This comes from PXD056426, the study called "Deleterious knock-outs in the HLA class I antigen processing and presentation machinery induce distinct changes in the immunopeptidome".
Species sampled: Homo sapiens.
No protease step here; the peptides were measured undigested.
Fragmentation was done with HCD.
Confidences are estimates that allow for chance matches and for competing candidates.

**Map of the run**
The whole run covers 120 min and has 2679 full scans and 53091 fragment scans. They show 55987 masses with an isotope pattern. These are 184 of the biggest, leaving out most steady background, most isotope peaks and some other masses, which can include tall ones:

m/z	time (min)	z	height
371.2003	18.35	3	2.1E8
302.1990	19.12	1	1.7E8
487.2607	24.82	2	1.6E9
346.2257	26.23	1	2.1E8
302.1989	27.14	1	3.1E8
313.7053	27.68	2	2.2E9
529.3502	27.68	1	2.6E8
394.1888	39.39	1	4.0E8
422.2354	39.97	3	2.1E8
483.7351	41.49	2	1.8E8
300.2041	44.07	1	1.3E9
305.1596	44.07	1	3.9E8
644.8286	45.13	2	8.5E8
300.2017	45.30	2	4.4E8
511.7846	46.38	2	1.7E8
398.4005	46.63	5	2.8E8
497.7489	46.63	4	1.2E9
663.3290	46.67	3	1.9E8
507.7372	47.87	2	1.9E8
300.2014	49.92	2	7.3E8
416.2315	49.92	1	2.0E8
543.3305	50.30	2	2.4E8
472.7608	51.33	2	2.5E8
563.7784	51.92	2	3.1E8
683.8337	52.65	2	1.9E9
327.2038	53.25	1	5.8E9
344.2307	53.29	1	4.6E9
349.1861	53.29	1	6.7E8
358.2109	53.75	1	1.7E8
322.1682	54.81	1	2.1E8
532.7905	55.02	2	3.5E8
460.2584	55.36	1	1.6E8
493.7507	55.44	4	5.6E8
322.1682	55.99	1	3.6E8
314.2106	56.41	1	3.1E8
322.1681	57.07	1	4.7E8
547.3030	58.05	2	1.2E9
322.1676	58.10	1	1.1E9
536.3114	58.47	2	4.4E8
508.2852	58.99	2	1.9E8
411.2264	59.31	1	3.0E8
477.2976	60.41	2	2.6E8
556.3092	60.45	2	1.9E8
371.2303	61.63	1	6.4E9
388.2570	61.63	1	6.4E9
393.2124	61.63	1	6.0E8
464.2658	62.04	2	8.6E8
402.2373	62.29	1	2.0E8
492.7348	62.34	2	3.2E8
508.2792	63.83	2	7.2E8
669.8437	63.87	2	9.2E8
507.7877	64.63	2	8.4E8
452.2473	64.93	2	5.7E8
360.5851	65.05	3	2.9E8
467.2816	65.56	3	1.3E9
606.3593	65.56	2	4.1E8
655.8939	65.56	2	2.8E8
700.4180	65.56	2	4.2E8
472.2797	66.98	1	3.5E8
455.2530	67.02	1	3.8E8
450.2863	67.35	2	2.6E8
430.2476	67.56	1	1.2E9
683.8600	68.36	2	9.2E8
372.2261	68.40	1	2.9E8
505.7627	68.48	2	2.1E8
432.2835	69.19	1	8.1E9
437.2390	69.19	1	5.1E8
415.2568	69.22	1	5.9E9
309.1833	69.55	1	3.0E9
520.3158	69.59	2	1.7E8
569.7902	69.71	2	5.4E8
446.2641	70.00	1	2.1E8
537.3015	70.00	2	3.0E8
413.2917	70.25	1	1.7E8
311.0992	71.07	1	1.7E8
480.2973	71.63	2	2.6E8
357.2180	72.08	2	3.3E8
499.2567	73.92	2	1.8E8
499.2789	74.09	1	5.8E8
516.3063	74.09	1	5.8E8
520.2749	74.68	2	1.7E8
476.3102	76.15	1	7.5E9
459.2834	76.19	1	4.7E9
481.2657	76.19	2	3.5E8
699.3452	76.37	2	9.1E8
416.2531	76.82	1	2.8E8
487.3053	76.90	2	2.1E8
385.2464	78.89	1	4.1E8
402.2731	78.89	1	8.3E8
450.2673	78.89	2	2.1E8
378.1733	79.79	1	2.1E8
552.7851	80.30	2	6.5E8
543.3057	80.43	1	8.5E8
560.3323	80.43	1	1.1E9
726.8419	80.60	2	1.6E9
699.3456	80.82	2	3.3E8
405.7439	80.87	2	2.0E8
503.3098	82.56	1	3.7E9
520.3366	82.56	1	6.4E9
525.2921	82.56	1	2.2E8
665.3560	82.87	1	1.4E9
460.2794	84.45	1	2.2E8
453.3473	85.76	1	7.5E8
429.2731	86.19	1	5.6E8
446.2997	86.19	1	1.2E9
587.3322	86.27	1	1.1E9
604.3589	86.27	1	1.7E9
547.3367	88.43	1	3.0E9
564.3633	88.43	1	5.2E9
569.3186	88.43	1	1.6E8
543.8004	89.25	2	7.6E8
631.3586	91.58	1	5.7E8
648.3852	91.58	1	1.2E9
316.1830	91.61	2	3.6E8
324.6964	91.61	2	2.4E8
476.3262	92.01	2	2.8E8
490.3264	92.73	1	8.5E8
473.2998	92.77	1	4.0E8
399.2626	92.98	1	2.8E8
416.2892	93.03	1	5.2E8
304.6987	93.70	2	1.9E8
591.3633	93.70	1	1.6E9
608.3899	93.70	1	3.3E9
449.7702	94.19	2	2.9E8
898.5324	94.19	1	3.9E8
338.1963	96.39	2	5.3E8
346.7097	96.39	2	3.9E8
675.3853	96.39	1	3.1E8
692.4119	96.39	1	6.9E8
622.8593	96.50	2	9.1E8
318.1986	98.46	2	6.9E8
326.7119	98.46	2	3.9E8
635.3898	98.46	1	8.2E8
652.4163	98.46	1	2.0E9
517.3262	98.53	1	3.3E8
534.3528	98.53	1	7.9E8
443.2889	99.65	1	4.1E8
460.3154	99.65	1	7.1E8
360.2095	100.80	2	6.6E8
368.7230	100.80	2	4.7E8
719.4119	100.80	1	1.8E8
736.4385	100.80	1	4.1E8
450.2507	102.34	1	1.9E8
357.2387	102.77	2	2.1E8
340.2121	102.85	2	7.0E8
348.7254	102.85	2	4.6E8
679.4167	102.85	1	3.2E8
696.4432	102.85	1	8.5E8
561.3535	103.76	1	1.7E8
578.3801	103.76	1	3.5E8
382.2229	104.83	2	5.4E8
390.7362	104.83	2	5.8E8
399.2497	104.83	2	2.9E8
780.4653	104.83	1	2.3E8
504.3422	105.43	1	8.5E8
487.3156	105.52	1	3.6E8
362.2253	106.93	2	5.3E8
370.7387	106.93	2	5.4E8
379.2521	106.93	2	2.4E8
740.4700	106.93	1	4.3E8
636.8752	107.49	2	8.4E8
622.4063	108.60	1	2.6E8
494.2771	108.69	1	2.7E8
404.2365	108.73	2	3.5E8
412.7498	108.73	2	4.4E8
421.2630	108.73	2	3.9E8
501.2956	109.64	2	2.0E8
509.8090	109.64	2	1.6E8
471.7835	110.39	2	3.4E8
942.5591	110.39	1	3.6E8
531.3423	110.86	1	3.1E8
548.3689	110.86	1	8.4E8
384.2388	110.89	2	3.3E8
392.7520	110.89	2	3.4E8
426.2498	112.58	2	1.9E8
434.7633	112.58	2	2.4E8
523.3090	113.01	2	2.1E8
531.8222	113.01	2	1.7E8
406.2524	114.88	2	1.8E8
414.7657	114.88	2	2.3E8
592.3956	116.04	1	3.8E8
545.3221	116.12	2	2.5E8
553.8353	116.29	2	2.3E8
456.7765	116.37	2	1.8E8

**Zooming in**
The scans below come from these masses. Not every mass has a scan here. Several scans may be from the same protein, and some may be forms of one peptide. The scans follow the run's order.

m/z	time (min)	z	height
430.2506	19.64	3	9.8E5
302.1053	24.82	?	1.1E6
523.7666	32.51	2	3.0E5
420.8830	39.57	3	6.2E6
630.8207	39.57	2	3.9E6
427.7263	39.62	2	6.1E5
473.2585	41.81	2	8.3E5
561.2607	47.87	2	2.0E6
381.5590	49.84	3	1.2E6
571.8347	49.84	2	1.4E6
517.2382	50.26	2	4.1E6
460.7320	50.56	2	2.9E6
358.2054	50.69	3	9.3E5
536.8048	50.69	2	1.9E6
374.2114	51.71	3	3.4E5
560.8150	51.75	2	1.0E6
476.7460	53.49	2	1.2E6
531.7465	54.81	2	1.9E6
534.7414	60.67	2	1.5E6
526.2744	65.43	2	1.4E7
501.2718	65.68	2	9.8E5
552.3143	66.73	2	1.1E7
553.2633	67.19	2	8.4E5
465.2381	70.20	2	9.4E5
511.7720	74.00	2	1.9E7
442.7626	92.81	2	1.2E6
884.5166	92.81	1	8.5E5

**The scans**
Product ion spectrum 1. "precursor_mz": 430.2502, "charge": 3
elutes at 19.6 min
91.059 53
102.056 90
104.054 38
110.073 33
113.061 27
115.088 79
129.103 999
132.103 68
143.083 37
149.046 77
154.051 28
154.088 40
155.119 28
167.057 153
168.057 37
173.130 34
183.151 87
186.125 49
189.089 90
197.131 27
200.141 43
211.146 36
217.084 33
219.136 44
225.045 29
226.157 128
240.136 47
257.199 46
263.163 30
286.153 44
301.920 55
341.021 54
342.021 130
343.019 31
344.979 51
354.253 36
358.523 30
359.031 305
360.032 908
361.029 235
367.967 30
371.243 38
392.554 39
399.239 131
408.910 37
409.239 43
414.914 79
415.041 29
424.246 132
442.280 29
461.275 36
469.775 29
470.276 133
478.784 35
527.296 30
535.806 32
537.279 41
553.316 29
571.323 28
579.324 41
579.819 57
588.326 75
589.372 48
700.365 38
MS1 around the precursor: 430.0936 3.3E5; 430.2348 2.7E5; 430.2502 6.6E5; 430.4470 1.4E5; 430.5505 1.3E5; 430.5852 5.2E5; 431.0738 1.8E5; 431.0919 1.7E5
Shortlist:
- REIATEKKNSL, very strong, 99%
Identified fragments:
  132.103 y1 +L
  219.136 y2 +S
  461.275 y4 +KN
  589.372 y5 +K
  286.153 b2 +RE
  399.239 b3 +I
  470.276 b4 +A
  571.323 b5 +T
  700.365 b6 +E
  478.784 b8++ +KK
  535.806 b9++ +N
  579.324 b10++ +S
  553.316 b5-H2O
  469.775 b8-H2O++
  527.296 b9-NH3++
  371.243 a3
  442.280 a4
  424.246 precursor-H2O+++
  102.056 immonium E
  579.819 b10++ iso1

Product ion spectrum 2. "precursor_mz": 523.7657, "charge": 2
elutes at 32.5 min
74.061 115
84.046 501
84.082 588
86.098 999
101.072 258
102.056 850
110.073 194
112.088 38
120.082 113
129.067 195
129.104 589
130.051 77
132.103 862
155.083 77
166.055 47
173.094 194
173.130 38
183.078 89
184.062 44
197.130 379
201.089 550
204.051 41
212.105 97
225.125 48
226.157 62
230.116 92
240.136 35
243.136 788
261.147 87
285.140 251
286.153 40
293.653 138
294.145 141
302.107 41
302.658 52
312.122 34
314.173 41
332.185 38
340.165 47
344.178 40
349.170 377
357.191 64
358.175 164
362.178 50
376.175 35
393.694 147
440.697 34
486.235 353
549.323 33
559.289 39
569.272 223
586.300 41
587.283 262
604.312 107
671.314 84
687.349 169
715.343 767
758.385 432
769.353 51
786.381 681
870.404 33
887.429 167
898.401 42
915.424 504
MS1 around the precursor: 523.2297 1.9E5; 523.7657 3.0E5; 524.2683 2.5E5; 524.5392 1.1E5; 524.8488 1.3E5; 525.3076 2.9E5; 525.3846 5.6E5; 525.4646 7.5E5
Shortlist:
- REAETQAEI, very strong, 99%
Identified fragments:
  132.103 y1 +I
  261.147 y2 +E
  332.185 y3 +A
  286.153 b2 +RE
  357.191 b3 +A
  486.235 b4 +E
  587.283 b5 +T
  294.145 b5++
  715.343 b6 +Q
  358.175 b6++
  786.381 b7 +A
  393.694 b7++
  915.424 b8 +E
  243.136 y2-H2O
  314.173 y3-H2O
  340.165 b3-NH3
  569.272 b5-H2O
  285.140 b5-H2O++
  349.170 b6-H2O++
  769.353 b7-NH3
  898.401 b8-NH3
  559.289 a5
  687.349 a6
  758.385 a7
  887.429 a8
  173.094 int(EA-CO)
  183.078 int(EA-H2O)
  201.089 int(EA)
  212.105 int(TQ-H2O)
  230.116 int(TQ)
  74.061 immonium T
  84.046 immonium E-H2O
  86.098 immonium L/I
  101.072 immonium Q
  102.056 immonium E
  112.088 immonium R-NH3

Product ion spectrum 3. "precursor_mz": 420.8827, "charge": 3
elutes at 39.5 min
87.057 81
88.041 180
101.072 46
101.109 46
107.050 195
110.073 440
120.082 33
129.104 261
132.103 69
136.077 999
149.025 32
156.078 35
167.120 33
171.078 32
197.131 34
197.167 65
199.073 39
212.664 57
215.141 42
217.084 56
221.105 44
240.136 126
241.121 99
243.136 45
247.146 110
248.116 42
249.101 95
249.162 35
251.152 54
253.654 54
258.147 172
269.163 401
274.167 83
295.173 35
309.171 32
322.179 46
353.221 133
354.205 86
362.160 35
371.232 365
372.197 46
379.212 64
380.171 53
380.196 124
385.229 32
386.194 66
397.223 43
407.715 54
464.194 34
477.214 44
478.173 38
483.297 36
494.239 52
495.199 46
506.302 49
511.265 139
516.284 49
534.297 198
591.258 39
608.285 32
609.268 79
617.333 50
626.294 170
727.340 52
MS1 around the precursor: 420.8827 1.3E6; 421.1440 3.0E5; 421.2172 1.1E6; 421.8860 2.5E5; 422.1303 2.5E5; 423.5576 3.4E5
Shortlist:
- KELYTDNQHL, very strong, 99%
Identified fragments:
  132.103 y1 +L
  269.163 y2 +H
  397.223 y3 +Q
  511.265 y4 +N
  626.294 y5 +D
  727.340 y6 +T
  258.147 b2 +KE
  371.232 b3 +L
  534.297 b4 +Y
  251.152 y2-H2O
  379.212 y3-H2O
  380.196 y3-NH3
  494.239 y4-NH3
  608.285 y5-H2O
  609.268 y5-NH3
  240.136 b2-H2O
  241.121 b2-NH3
  353.221 b3-H2O
  354.205 b3-NH3
  516.284 b4-H2O
  617.333 b5-H2O
  309.171 b5-H2O++
  101.109 a1
  506.302 a4
  199.073 int(TD-H2O)
  215.141 int(EL-CO)
  217.084 int(TD)
  243.136 int(EL)
  380.171 int(NQH)
  495.199 int(DNQH)
  87.057 immonium N
  88.041 immonium D
  101.072 immonium Q
  110.073 immonium H
  136.077 immonium Y

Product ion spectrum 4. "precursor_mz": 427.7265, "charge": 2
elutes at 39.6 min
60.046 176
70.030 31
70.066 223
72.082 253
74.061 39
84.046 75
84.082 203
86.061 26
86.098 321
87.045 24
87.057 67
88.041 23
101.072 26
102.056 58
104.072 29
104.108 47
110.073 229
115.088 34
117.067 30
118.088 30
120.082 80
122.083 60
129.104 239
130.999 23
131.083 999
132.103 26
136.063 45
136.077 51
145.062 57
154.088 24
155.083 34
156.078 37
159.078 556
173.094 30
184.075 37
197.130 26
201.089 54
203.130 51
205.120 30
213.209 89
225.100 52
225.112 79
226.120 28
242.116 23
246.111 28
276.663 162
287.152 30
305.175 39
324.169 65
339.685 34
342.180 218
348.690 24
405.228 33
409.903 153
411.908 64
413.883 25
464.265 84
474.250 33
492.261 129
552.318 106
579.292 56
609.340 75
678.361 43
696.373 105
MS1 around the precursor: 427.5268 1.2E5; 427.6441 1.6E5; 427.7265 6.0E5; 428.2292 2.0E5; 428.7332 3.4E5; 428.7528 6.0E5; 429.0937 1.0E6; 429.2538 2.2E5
Shortlist:
- SASGPLHSV, very strong, 99%
Identified fragments:
  118.088 y1 +V
  205.120 y2 +S
  342.180 y3 +H
  552.318 y5 +PL
  276.663 y5++
  609.340 y6 +G
  305.175 y6++
  696.373 y7 +S
  348.690 y7++
  159.078 b2 +SA
  246.111 b3 +S
  324.169 y3-H2O
  678.361 y7-H2O
  339.685 y7-H2O++
  60.046 a1
  131.083 a2
  117.067 int(SG-CO)
  145.062 int(SG)
  155.083 int(GP)
  225.100 int(HS)
  242.116 int(SGP)
  405.228 int(GPLH)
  70.066 immonium P
  72.082 immonium V
  86.098 immonium L/I
  110.073 immonium H

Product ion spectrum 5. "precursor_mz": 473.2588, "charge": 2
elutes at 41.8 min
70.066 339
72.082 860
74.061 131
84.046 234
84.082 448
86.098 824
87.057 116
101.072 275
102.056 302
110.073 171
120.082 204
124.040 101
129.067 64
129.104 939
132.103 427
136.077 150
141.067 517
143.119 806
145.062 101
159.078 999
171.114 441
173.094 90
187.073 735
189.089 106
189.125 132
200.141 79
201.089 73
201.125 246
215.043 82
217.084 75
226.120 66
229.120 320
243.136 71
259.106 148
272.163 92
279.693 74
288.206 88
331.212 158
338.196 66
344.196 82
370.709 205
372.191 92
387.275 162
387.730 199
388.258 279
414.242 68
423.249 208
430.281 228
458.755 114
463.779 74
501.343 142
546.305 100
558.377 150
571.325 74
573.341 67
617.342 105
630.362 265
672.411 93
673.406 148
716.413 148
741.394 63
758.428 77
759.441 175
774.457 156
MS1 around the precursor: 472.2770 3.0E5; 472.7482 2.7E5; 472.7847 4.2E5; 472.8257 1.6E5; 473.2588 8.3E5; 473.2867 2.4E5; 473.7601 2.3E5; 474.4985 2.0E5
Shortlist:
- GESGNIKAGL, very strong, 99%
Identified fragments:
  132.103 y1 +L
  189.125 y2 +G
  388.258 y4 +KA
  501.343 y5 +I
  672.411 y7 +GN
  759.441 y8 +S
  187.073 b2 +GE
  171.114 y2-H2O
  159.078 a2
  259.106 int(SGN)
  372.191 int(SGNI)
  84.046 immonium E-H2O
  84.082 immonium K-NH3
  86.098 immonium L/I
  87.057 immonium N
  102.056 immonium E

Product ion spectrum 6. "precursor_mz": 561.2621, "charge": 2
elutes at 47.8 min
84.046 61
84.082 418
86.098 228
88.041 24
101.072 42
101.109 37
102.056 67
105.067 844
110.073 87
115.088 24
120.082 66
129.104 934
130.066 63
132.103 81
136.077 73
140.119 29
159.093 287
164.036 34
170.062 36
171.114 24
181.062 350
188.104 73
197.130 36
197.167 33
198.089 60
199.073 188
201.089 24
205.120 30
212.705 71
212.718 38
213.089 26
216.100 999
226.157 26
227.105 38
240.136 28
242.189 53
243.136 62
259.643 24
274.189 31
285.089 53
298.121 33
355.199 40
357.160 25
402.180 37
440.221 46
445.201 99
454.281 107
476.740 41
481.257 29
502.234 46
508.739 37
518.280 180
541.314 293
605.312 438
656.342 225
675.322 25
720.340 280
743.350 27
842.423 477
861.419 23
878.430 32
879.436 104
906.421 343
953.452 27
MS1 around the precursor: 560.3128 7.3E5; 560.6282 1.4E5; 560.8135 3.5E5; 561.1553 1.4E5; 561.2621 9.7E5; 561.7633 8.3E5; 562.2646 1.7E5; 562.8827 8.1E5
Shortlist:
- SQWDSPM(ox)RV, very strong, 99%
Identified fragments:
  274.189 y2 +RV
  518.280 y4 +PM(ox)
  259.643 y4++
  605.312 y5 +S
  720.340 y6 +D
  906.421 y7 +W
  216.100 b2 +SQ
  402.180 b3 +W
  454.281 y4-CH4SO
  541.314 y5-CH4SO
  656.342 y6-CH4SO
  842.423 y7-CH4SO
  445.201 y7-NH3++
  508.739 y8-H2O++
  198.089 b2-H2O
  199.073 b2-NH3
  188.104 a2
  84.046 immonium Q-NH3
  88.041 immonium D
  101.072 immonium Q
  159.093 immonium W

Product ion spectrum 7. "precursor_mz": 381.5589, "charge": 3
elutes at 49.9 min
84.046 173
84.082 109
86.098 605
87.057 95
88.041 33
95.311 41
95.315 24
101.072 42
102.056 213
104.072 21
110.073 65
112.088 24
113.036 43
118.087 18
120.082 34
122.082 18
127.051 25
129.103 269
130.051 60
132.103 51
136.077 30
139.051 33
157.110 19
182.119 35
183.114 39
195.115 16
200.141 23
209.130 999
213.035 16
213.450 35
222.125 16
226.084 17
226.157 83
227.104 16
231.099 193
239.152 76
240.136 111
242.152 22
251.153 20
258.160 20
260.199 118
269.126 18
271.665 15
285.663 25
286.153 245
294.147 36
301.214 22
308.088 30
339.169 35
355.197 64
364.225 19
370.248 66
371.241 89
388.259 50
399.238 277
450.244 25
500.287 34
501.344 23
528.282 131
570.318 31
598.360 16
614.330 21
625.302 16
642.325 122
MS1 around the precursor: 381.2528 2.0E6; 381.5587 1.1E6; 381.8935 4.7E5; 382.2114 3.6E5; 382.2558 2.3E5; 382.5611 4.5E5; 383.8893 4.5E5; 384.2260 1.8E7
Shortlist:
- RELENLQKL, very strong, 99%
Identified fragments:
  132.103 y1 +L
  260.199 y2 +K
  388.259 y3 +Q
  501.344 y4 +L
  286.153 b2 +RE
  399.238 b3 +L
  528.282 b4 +E
  642.325 b5 +N
  370.248 y3-H2O
  598.360 y5-NH3
  269.126 b2-NH3
  625.302 b5-NH3
  258.160 a2
  371.241 a3
  500.287 a4
  614.330 a5
  84.046 immonium E-H2O
  84.082 immonium K-NH3
  86.098 immonium L/I
  87.057 immonium N
  101.072 immonium Q
  102.056 immonium E
  112.088 immonium R-NH3

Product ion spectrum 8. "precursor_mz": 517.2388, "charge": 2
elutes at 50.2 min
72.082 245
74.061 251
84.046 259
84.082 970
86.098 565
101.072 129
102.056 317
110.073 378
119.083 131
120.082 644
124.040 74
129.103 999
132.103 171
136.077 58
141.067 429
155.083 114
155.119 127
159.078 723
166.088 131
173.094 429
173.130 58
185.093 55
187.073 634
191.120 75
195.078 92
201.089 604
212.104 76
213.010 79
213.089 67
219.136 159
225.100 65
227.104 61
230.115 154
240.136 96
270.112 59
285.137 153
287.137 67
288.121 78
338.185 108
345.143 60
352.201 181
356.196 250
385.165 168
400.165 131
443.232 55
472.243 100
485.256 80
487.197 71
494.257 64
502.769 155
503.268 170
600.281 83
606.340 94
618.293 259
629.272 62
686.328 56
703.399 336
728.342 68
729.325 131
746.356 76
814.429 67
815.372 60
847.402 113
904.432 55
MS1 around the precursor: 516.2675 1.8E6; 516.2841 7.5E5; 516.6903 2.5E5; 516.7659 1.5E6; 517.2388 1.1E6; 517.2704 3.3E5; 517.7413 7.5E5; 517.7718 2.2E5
Shortlist:
- GETQDFHSL, very strong, 99%
Identified fragments:
  132.103 y1 +L
  219.136 y2 +S
  356.196 y3 +H
  503.268 y4 +F
  618.293 y5 +D
  746.356 y6 +Q
  847.402 y7 +T
  187.073 b2 +GE
  288.121 b3 +T
  338.185 y3-H2O
  485.256 y4-H2O
  600.281 y5-H2O
  728.342 y6-H2O
  729.325 y6-NH3
  270.112 b3-H2O
  159.078 a2
  345.143 int(TQD)
  400.165 int(DFH)
  487.197 int(DFHS)
  74.061 immonium T
  84.046 immonium E-H2O
  86.098 immonium L/I
  101.072 immonium Q
  102.056 immonium E
  110.073 immonium H
  120.082 immonium F

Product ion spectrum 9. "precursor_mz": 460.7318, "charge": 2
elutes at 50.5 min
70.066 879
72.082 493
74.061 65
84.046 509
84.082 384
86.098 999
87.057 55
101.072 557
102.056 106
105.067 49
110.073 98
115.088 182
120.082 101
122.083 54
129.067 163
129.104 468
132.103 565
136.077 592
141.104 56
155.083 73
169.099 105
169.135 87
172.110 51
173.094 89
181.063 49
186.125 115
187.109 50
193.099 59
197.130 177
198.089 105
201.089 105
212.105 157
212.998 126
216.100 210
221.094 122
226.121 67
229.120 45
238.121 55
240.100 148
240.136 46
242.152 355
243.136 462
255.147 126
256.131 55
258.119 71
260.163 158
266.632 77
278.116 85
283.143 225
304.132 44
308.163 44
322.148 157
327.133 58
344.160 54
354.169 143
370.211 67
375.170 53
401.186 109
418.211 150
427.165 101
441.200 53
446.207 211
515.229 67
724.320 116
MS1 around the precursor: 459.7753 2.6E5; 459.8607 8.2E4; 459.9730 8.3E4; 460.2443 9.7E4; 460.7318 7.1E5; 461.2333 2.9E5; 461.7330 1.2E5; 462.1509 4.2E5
Shortlist:
- YGGPASQQL, very strong, 99%
Identified fragments:
  132.103 y1 +L
  260.163 y2 +Q
  221.094 b2 +YG
  278.116 b3 +G
  375.170 b4 +P
  446.207 b5 +A
  242.152 y2-H2O
  243.136 y2-NH3
  370.211 y3-H2O
  515.229 b6-H2O
  193.099 a2
  418.211 a5
  212.105 int(GGP)
  226.121 int(GPA)
  238.121 int(PAS-H2O)
  256.131 int(PAS)
  283.143 int(GGPA)
  344.160 int(SQQ)
  70.066 immonium P
  84.046 immonium Q-NH3
  86.098 immonium L/I
  101.072 immonium Q
  136.077 immonium Y

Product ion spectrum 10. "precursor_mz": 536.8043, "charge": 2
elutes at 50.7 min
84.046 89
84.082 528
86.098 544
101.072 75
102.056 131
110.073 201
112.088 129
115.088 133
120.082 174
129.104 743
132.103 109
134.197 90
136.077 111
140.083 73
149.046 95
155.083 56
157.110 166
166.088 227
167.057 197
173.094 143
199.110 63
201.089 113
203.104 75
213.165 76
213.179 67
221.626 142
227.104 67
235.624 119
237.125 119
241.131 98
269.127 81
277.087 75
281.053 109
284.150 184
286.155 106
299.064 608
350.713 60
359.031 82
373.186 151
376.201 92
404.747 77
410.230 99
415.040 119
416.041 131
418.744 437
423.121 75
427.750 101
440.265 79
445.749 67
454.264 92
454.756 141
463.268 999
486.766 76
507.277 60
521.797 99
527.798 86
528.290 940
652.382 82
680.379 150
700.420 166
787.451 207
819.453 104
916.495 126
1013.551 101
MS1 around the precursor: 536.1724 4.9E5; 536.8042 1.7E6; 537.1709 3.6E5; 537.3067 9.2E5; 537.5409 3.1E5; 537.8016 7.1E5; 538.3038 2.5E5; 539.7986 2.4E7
Shortlist:
- RESPPIRAF, very strong, 99%
Identified fragments:
  166.088 y1 +F
  237.125 y2 +A
  700.420 y6
  350.713 y6++
  787.451 y7 +S
  916.495 y8 +E
  286.155 b2 +RE
  373.186 b3 +S
  235.624 b4++ +P
  284.150 b5++ +P
  680.379 b6 +I
  418.744 b7++ +R
  454.264 b8++ +A
  376.201 y3-NH3
  269.127 b2-NH3
  819.453 b7-NH3
  410.230 b7-NH3++
  445.749 b8-NH3++
  652.382 a6
  527.798 precursor-H2O++
  528.290 precursor-NH3++
  84.046 immonium E-H2O
  86.098 immonium L/I
  102.056 immonium E
  112.088 immonium R-NH3
  120.082 immonium F

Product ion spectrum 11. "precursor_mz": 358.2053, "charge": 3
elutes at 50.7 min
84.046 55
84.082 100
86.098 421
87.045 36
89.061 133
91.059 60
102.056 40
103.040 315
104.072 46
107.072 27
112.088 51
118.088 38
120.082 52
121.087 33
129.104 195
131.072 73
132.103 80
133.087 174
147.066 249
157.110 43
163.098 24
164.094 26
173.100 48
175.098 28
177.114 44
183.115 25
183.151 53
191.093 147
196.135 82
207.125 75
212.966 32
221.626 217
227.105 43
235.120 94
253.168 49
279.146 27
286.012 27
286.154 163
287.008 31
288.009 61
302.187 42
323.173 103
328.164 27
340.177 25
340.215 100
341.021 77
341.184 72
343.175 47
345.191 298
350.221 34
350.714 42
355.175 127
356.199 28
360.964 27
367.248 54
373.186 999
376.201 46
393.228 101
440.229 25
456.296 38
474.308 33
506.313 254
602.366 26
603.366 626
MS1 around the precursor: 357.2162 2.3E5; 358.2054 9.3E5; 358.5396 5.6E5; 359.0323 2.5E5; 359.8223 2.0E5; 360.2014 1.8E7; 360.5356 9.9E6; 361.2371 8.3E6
Same neutral mass as scan 10, in a different charge state and at about the same time. Shared peaks include scan 10's b2, b3 and y6++.
Shortlist:
- RESPPIRAF, very strong, 99%
Identified fragments:
  393.228 y3 +RAF
  506.313 y4 +I
  603.366 y5 +P
  302.187 y5++
  350.714 y6++ +P
  286.154 b2 +RE
  373.186 b3 +S
  376.201 y3-NH3
  355.175 b3-H2O
  345.191 a3
  367.248 int(PIR)
  84.046 immonium E-H2O
  86.098 immonium L/I
  102.056 immonium E
  112.088 immonium R-NH3
  120.082 immonium F

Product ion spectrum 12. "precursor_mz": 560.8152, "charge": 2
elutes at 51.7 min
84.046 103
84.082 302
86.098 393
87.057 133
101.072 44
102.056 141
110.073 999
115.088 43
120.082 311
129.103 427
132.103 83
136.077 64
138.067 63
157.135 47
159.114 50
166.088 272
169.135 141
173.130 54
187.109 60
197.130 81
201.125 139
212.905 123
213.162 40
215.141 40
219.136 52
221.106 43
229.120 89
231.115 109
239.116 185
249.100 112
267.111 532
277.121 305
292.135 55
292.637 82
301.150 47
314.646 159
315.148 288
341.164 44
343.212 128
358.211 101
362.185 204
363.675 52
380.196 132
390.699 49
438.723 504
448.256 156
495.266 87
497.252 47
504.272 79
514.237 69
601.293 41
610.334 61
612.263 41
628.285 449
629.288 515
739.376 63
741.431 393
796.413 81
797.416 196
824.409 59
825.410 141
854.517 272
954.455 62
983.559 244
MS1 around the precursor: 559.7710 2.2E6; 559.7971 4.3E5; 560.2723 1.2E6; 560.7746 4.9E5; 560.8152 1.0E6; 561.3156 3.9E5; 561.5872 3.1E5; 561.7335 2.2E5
Shortlist:
- HEIPRQDIL, very strong, 99%
Identified fragments:
  132.103 y1 +L
  741.431 y6
  854.517 y7 +I
  983.559 y8 +E
  267.111 b2 +HE
  380.196 b3 +I
  438.723 b7++
  495.266 b8++ +I
  249.100 b2-H2O
  362.185 b3-H2O
  239.116 a2
  497.252 int(PRQD)
  610.334 int(PRQDI)
  84.046 immonium E-H2O
  86.098 immonium L/I
  101.072 immonium Q
  102.056 immonium E
  110.073 immonium H

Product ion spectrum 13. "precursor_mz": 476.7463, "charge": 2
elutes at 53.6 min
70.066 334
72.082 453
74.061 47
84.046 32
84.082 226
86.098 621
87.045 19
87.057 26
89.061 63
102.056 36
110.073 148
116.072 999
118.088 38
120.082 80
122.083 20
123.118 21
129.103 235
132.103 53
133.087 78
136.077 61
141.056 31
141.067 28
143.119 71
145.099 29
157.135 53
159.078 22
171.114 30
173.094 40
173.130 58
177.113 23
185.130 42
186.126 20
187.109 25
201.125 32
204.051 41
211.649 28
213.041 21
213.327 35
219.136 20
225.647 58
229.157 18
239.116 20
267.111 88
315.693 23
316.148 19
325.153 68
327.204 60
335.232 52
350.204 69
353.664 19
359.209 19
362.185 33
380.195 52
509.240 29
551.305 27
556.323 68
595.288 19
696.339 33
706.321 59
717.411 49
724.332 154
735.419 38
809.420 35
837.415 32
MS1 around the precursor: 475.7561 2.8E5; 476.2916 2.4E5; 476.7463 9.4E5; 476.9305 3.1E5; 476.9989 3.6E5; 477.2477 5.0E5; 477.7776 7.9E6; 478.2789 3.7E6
Shortlist:
- HEIEGTGLP, strong, 85%
Identified fragments:
  116.072 y1 +P
  229.157 y2 +L
  267.111 b2 +HE
  380.195 b3 +I
  509.240 b4 +E
  724.332 b7 +GTG
  837.415 b8 +L
  362.185 b3-H2O
  325.153 b6-H2O++
  706.321 b7-H2O
  353.664 b7-H2O++
  239.116 a2
  696.339 a7
  809.420 a8
  141.067 int(GT-H2O)
  143.119 int(GL-CO)
  159.078 int(GT)
  171.114 int(GL)
  70.066 immonium P
  74.061 immonium T
  84.046 immonium E-H2O
  86.098 immonium L/I
  102.056 immonium E
  110.073 immonium H

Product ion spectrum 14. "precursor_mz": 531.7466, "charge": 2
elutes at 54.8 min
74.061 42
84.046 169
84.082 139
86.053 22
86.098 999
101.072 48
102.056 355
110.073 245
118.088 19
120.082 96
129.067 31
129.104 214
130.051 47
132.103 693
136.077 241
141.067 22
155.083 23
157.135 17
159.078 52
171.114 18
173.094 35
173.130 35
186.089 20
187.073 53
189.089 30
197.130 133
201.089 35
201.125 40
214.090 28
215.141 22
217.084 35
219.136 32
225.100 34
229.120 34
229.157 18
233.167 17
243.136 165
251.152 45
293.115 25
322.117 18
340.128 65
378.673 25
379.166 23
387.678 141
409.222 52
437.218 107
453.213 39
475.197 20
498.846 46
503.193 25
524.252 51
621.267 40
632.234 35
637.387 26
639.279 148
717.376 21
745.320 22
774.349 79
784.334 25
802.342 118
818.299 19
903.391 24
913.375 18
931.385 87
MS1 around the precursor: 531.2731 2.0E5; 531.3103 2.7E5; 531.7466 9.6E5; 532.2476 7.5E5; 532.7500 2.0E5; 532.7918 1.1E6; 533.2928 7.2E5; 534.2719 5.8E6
Shortlist:
- GEIHSDYEI, very strong, 99%
Identified fragments:
  132.103 y1 +I
  187.073 b2 +GE
  437.218 b4 +IH
  524.252 b5 +S
  639.279 b6 +D
  802.342 b7 +Y
  931.385 b8 +E
  243.136 y2-H2O
  745.320 y6-H2O
  621.267 b6-H2O
  784.334 b7-H2O
  913.375 b8-H2O
  159.078 a2
  409.222 a4
  774.349 a7
  903.391 a8
  225.100 int(HS)
  251.152 int(IH)
  293.115 int(YE)
  322.117 int(HSD-H2O)
  340.128 int(HSD)
  453.213 int(IHSD)
  503.193 int(HSDY)
  84.046 immonium E-H2O
  86.098 immonium L/I
  102.056 immonium E
  110.073 immonium H
  136.077 immonium Y

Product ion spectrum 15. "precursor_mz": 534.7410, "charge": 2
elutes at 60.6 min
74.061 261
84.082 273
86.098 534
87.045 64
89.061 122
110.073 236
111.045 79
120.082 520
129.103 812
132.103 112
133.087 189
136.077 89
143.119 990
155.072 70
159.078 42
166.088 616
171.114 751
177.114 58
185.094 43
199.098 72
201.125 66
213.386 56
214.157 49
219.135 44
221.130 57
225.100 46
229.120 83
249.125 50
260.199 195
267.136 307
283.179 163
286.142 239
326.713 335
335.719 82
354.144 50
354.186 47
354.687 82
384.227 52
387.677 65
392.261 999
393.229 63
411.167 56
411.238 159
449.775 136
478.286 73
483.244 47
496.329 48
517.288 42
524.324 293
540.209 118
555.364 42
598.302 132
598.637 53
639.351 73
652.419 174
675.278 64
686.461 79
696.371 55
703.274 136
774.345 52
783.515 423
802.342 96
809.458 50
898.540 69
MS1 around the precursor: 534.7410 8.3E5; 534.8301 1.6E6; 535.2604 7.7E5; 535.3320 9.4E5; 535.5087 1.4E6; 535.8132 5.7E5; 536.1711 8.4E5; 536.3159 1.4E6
Shortlist:
- GESHEYVTF, very strong, 99%
Identified fragments:
  166.088 y1 +F
  267.136 y2 +T
  411.167 b4
  540.209 b5 +E
  703.274 b6 +Y
  802.342 b7 +V
  249.125 y2-H2O
  159.078 a2
  675.278 a6
  774.345 a7
  74.061 immonium T
  110.073 immonium H
  120.082 immonium F
  136.077 immonium Y

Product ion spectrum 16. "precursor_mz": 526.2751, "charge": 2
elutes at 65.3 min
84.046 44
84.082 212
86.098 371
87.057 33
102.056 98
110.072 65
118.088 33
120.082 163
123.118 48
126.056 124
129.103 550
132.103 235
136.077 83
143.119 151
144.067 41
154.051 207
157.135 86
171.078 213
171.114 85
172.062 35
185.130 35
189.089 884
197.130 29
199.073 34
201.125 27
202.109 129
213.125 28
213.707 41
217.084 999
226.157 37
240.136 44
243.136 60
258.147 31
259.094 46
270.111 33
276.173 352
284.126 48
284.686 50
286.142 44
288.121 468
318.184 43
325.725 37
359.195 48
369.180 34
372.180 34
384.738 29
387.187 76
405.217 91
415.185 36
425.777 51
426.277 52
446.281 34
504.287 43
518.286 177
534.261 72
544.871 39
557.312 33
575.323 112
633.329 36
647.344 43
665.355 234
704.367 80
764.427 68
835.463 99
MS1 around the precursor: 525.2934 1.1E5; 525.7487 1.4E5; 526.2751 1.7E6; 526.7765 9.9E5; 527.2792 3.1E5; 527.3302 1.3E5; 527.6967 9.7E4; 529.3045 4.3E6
Shortlist:
- SEAVFKEEL, very strong, 99%
Identified fragments:
  132.103 y1 +L
  518.286 y4 +KEE
  665.355 y5 +F
  764.427 y6 +V
  835.463 y7 +A
  217.084 b2 +SE
  288.121 b3 +A
  387.187 b4 +V
  534.261 b5 +F
  243.136 y2-H2O
  372.180 y3-H2O
  647.344 y5-H2O
  199.073 b2-H2O
  270.111 b3-H2O
  369.180 b4-H2O
  189.089 a2
  359.195 a4
  143.119 int(AV-CO)
  171.114 int(AV)
  240.136 int(KE-H2O)
  258.147 int(KE)
  259.094 int(EE)
  276.173 int(FK)
  318.184 int(AVF)
  405.217 int(FKE)
  446.281 int(AVFK)
  504.287 int(VFKE)
  84.046 immonium E-H2O
  84.082 immonium K-NH3
  86.098 immonium L/I
  102.056 immonium E
  120.082 immonium F

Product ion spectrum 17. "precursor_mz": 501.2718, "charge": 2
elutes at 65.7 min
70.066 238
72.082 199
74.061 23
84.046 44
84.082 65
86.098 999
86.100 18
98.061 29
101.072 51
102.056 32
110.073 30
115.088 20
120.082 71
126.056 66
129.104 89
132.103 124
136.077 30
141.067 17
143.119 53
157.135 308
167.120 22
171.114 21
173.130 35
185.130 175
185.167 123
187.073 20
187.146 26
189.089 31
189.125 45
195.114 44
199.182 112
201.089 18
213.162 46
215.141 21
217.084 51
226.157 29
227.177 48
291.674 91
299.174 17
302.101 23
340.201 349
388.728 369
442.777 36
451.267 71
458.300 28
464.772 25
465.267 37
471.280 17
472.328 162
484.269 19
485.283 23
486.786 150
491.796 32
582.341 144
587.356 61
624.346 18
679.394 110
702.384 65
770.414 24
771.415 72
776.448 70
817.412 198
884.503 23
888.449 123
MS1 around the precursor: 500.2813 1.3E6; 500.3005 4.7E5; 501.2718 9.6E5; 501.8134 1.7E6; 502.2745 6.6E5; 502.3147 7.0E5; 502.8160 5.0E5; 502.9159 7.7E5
Shortlist:
- LADDDARLL, very strong, 99%
Identified fragments:
  132.103 y1 +L
  472.328 y4 +ARL
  587.356 y5 +D
  702.384 y6 +D
  817.412 y7 +D
  888.449 y8 +A
  185.130 b2 +LA
  227.177 y2-H2O
  167.120 b2-H2O
  157.135 a2
  302.101 int(ADD)
  86.098 immonium L/I

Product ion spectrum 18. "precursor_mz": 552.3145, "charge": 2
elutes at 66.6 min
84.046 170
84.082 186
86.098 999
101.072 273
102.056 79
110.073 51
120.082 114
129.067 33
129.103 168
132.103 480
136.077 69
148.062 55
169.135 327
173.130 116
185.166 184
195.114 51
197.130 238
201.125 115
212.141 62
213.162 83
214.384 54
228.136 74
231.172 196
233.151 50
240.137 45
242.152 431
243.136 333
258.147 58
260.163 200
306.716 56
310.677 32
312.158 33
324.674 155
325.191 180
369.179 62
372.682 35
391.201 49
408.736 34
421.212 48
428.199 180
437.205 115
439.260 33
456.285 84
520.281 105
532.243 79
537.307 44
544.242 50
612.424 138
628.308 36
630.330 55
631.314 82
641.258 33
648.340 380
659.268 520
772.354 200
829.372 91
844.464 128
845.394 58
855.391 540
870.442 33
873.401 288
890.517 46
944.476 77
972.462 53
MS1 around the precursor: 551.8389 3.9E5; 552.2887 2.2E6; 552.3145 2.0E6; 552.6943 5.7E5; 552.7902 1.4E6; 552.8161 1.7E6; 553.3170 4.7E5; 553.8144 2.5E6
Shortlist:
- KEYVQPVQL, very strong, 99%
Identified fragments:
  132.103 y1 +L
  260.163 y2 +Q
  456.285 y4 +PV
  258.147 b2 +KE
  421.212 b3 +Y
  520.281 b4 +V
  648.340 b5 +Q
  324.674 b5++
  844.464 b7 +PV
  242.152 y2-H2O
  243.136 y2-NH3
  439.260 y4-NH3
  240.137 b2-H2O
  630.330 b5-H2O
  631.314 b5-NH3
  325.191 int(VQP)
  391.201 int(YVQ)
  84.046 immonium E-H2O
  84.082 immonium K-NH3
  86.098 immonium L/I
  101.072 immonium Q
  102.056 immonium E
  136.077 immonium Y

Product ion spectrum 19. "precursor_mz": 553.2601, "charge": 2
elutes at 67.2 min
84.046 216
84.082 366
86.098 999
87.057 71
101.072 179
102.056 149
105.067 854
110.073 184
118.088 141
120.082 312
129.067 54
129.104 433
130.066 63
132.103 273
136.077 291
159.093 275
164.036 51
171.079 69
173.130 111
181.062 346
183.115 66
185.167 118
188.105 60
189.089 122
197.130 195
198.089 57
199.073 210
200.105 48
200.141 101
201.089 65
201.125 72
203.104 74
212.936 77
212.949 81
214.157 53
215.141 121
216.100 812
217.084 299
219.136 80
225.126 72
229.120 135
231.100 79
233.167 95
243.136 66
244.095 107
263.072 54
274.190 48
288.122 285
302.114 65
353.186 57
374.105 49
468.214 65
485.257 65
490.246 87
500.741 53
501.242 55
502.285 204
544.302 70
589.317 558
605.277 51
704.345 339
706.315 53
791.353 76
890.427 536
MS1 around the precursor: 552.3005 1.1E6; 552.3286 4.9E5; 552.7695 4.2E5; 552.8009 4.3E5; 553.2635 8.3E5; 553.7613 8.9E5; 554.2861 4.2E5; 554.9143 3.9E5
Relative to scan 6, this peptide measures about 16.00 Da lighter. Recurring here: scan 6's b2 and y2. Moved by the same mass: that scan's y4 to 502.285, y5 to 589.317, y6 to 704.345, y7 to 890.427.
Shortlist:
- SQWDSPMRV, strong, 90%
Identified fragments:
  118.088 y1 +V
  274.190 y2 +R
  502.285 y4 +PM
  589.317 y5 +S
  704.345 y6 +D
  890.427 y7 +W
  216.100 b2 +SQ
  485.257 y4-NH3
  243.136 y4-NH3++
  500.741 y8-H2O++
  198.089 b2-H2O
  199.073 b2-NH3
  188.105 a2
  84.046 immonium Q-NH3
  101.072 immonium Q
  159.093 immonium W
  501.242 y8-H2O++ iso1

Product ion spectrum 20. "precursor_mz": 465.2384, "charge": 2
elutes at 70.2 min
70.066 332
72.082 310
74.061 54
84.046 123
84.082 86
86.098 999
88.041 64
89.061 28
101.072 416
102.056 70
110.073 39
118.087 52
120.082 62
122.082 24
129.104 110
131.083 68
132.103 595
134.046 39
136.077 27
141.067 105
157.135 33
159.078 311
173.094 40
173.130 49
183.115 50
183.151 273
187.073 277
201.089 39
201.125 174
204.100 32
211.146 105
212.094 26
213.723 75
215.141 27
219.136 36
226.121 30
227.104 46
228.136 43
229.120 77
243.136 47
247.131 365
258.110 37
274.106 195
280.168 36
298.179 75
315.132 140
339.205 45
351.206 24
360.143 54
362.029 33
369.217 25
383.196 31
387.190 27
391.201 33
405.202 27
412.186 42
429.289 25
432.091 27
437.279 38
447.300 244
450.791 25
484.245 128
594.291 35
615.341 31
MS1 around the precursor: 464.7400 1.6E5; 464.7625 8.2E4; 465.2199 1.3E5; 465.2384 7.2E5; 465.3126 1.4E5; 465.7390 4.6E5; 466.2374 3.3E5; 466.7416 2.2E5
Shortlist:
- GEQPISADL, very strong, 99%
Identified fragments:
  132.103 y1 +L
  247.131 y2 +D
  405.202 y4 +SA
  615.341 y6 +PI
  187.073 b2 +GE
  315.132 b3 +Q
  412.186 b4 +P
  229.120 y2-H2O
  387.190 y4-H2O
  594.291 b6-H2O
  159.078 a2
  173.130 int(IS-CO)
  183.115 int(IS-H2O)
  183.151 int(PI-CO)
  201.125 int(IS)
  211.146 int(PI)
  226.121 int(QP)
  258.110 int(EQ)
  274.106 int(SAD)
  280.168 int(PIS-H2O)
  298.179 int(PIS)
  339.205 int(QPI)
  369.217 int(PISA)
  484.245 int(PISAD)
  70.066 immonium P
  84.046 immonium E-H2O
  86.098 immonium L/I
  88.041 immonium D
  101.072 immonium Q
  102.056 immonium E

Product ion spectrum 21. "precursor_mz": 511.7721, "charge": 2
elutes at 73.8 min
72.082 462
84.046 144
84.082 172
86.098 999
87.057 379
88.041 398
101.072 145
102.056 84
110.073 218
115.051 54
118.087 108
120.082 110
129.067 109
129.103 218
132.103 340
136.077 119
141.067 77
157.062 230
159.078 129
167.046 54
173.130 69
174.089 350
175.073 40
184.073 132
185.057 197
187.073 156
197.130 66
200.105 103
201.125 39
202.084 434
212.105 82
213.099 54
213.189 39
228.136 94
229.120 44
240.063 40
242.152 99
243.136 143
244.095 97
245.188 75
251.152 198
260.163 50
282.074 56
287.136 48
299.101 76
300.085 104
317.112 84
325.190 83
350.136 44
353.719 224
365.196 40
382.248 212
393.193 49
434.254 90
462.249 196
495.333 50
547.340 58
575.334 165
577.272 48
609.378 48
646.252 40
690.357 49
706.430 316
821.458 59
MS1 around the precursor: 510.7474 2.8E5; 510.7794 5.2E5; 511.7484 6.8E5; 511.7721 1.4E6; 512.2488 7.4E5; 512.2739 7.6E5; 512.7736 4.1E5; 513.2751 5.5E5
Shortlist:
- NSDPNLHLL, very strong, 99%
Identified fragments:
  132.103 y1 +L
  245.188 y2 +L
  382.248 y3 +H
  495.333 y4 +L
  609.378 y5 +N
  706.430 y6 +P
  353.719 y6++
  821.458 y7 +D
  202.084 b2 +NS
  317.112 b3 +D
  184.073 b2-H2O
  185.057 b2-NH3
  299.101 b3-H2O
  300.085 b3-NH3
  87.057 a1
  174.089 a2
  212.105 int(PN)
  228.136 int(NL)
  251.152 int(LH)
  325.190 int(PNL)
  365.196 int(NLH)
  462.249 int(PNLH)
  575.334 int(PNLHL)
  86.098 immonium L/I
  88.041 immonium D
  110.073 immonium H

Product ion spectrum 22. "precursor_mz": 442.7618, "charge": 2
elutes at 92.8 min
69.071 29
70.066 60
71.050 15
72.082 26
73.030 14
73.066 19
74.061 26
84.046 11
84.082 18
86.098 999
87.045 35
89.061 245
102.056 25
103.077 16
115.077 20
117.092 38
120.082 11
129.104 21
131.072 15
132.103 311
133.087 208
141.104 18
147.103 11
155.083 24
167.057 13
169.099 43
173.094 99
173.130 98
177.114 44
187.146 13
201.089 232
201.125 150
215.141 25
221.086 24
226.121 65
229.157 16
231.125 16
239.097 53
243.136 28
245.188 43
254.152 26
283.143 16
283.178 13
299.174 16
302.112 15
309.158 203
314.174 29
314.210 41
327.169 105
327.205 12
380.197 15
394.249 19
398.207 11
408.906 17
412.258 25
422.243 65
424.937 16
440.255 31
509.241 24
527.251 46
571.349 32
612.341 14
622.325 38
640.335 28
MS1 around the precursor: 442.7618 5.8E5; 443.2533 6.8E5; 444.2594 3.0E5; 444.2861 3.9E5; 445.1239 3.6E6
Shortlist:
- AEIPAGTIL, very strong, 98%
Identified fragments:
  132.103 y1 +L
  245.188 y2 +I
  571.349 y6
  201.089 b2 +AE
  314.174 b3 +I
  640.335 b7
  622.325 b7-H2O
  173.094 a2
  612.341 a7
  141.104 int(PA-CO)
  169.099 int(PA)
  187.146 int(TI-CO)
  215.141 int(TI)
  226.121 int(PAG)
  243.136 int(EI)
  327.169 int(PAGT)
  440.255 int(PAGTI)
  70.066 immonium P
  74.061 immonium T
  84.046 immonium E-H2O
  86.098 immonium L/I
  102.056 immonium E

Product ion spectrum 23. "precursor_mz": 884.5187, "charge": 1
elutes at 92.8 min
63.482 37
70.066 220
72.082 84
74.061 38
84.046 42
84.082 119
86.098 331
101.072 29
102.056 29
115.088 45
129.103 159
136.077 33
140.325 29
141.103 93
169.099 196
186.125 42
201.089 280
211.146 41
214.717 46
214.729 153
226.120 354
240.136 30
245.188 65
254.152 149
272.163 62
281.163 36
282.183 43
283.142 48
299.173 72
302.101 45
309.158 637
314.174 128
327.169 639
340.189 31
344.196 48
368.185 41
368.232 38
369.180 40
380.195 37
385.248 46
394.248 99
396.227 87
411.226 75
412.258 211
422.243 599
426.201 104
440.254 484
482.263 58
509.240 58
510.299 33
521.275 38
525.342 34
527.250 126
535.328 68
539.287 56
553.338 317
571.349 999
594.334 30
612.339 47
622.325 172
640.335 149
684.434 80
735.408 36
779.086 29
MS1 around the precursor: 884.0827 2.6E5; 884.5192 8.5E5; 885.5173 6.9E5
The same neutral mass as scan 22, in a different charge state and at about the same time. Recurring here: that scan's b2, b3, b7, y2 and y6.
Shortlist:
- AEIPAGTIL, very strong, 99%
Identified fragments:
  245.188 y2 +IL
  571.349 y6
  684.434 y7 +I
  201.089 b2 +AE
  314.174 b3 +I
  411.226 b4 +P
  482.263 b5 +A
  539.287 b6 +G
  640.335 b7 +T
  385.248 y4-H2O
  553.338 y6-H2O
  521.275 b6-H2O
  622.325 b7-H2O
  735.408 b8-H2O
  612.339 a7
  226.120 int(PAG)
  254.152 int(GTI-H2O)
  272.163 int(GTI)
  282.183 int(IPA)
  327.169 int(PAGT)
  340.189 int(EIP)
  440.254 int(PAGTI)
  70.066 immonium P
  74.061 immonium T
  84.046 immonium E-H2O
  86.098 immonium L/I
  102.056 immonium E

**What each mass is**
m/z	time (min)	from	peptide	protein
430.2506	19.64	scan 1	REIATEKKNSL	CDK5RAP2
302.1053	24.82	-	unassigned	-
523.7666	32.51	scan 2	REAETQAEI	EVI5
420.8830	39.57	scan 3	KELYTDNQHL	CDK5RAP2
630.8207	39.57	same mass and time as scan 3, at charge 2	KELYTDNQHL	CDK5RAP2
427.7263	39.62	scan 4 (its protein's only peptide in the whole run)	SASGPLHSV	AMOTL1 (rests on one peptide)
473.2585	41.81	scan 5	GESGNIKAGL	RSRC1
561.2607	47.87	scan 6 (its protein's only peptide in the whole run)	SQWDSPM(ox)RV	VPS13B (rests on one peptide)
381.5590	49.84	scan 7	RELENLQKL	LRRC40
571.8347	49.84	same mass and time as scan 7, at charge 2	RELENLQKL	LRRC40
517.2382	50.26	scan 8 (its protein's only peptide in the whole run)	GETQDFHSL	NPLOC4 (rests on one peptide)
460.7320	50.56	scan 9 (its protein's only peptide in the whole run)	YGGPASQQL	HNRNPH1 (or a close relative) (rests on one peptide)
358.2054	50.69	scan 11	RESPPIRAF	NCOR1
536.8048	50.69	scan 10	RESPPIRAF	NCOR1
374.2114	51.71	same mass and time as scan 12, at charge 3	HEIPRQDIL	NCOR1
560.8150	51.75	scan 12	HEIPRQDIL	NCOR1
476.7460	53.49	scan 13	HEIEGTGLP	NIBAN2
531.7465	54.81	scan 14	GEIHSDYEI	RLF
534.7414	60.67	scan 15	GESHEYVTF	RLF
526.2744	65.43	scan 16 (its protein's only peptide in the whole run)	SEAVFKEEL	CEP104 (rests on one peptide)
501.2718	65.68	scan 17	LADDDARLL	C1orf43
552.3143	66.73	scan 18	KEYVQPVQL	SOS2
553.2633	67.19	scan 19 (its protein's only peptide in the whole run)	SQWDSPMRV	VPS13B (rests on one peptide)
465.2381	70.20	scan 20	GEQPISADL	SOS2
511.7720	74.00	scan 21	NSDPNLHLL	NIBAN2
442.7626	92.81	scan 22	AEIPAGTIL	POP1
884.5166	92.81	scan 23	AEIPAGTIL	POP1

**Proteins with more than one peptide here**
- Scans 1 and 3: 2 peptides of CDK5 regulatory subunit-associated protein 2 (CDK5RAP2, Q96SN8). These scans cover residues 304-314 and 665-674 of its 1893 residues.
- Scans 10, 11 and 12: 2 peptides of Nuclear receptor corepressor 1 (NCOR1, O75376). These scans cover residues 1320-1328 and 1352-1360 of its 2440 residues.
- Scans 13 and 21: 2 peptides of Protein Niban 2 (NIBAN2, Q96TA1). These scans cover residues 46-54 and 573-581 of its 746 residues.
- Scans 14 and 15: 2 peptides of Zinc finger protein Rlf (RLF, Q13129). These scans cover residues 649-657 and 1436-1444 of its 1914 residues.
- Scans 18 and 20: 2 peptides of Son of sevenless homolog 2 (SOS2, Q07890). These scans cover residues 664-672 and 677-685 of its 1332 residues.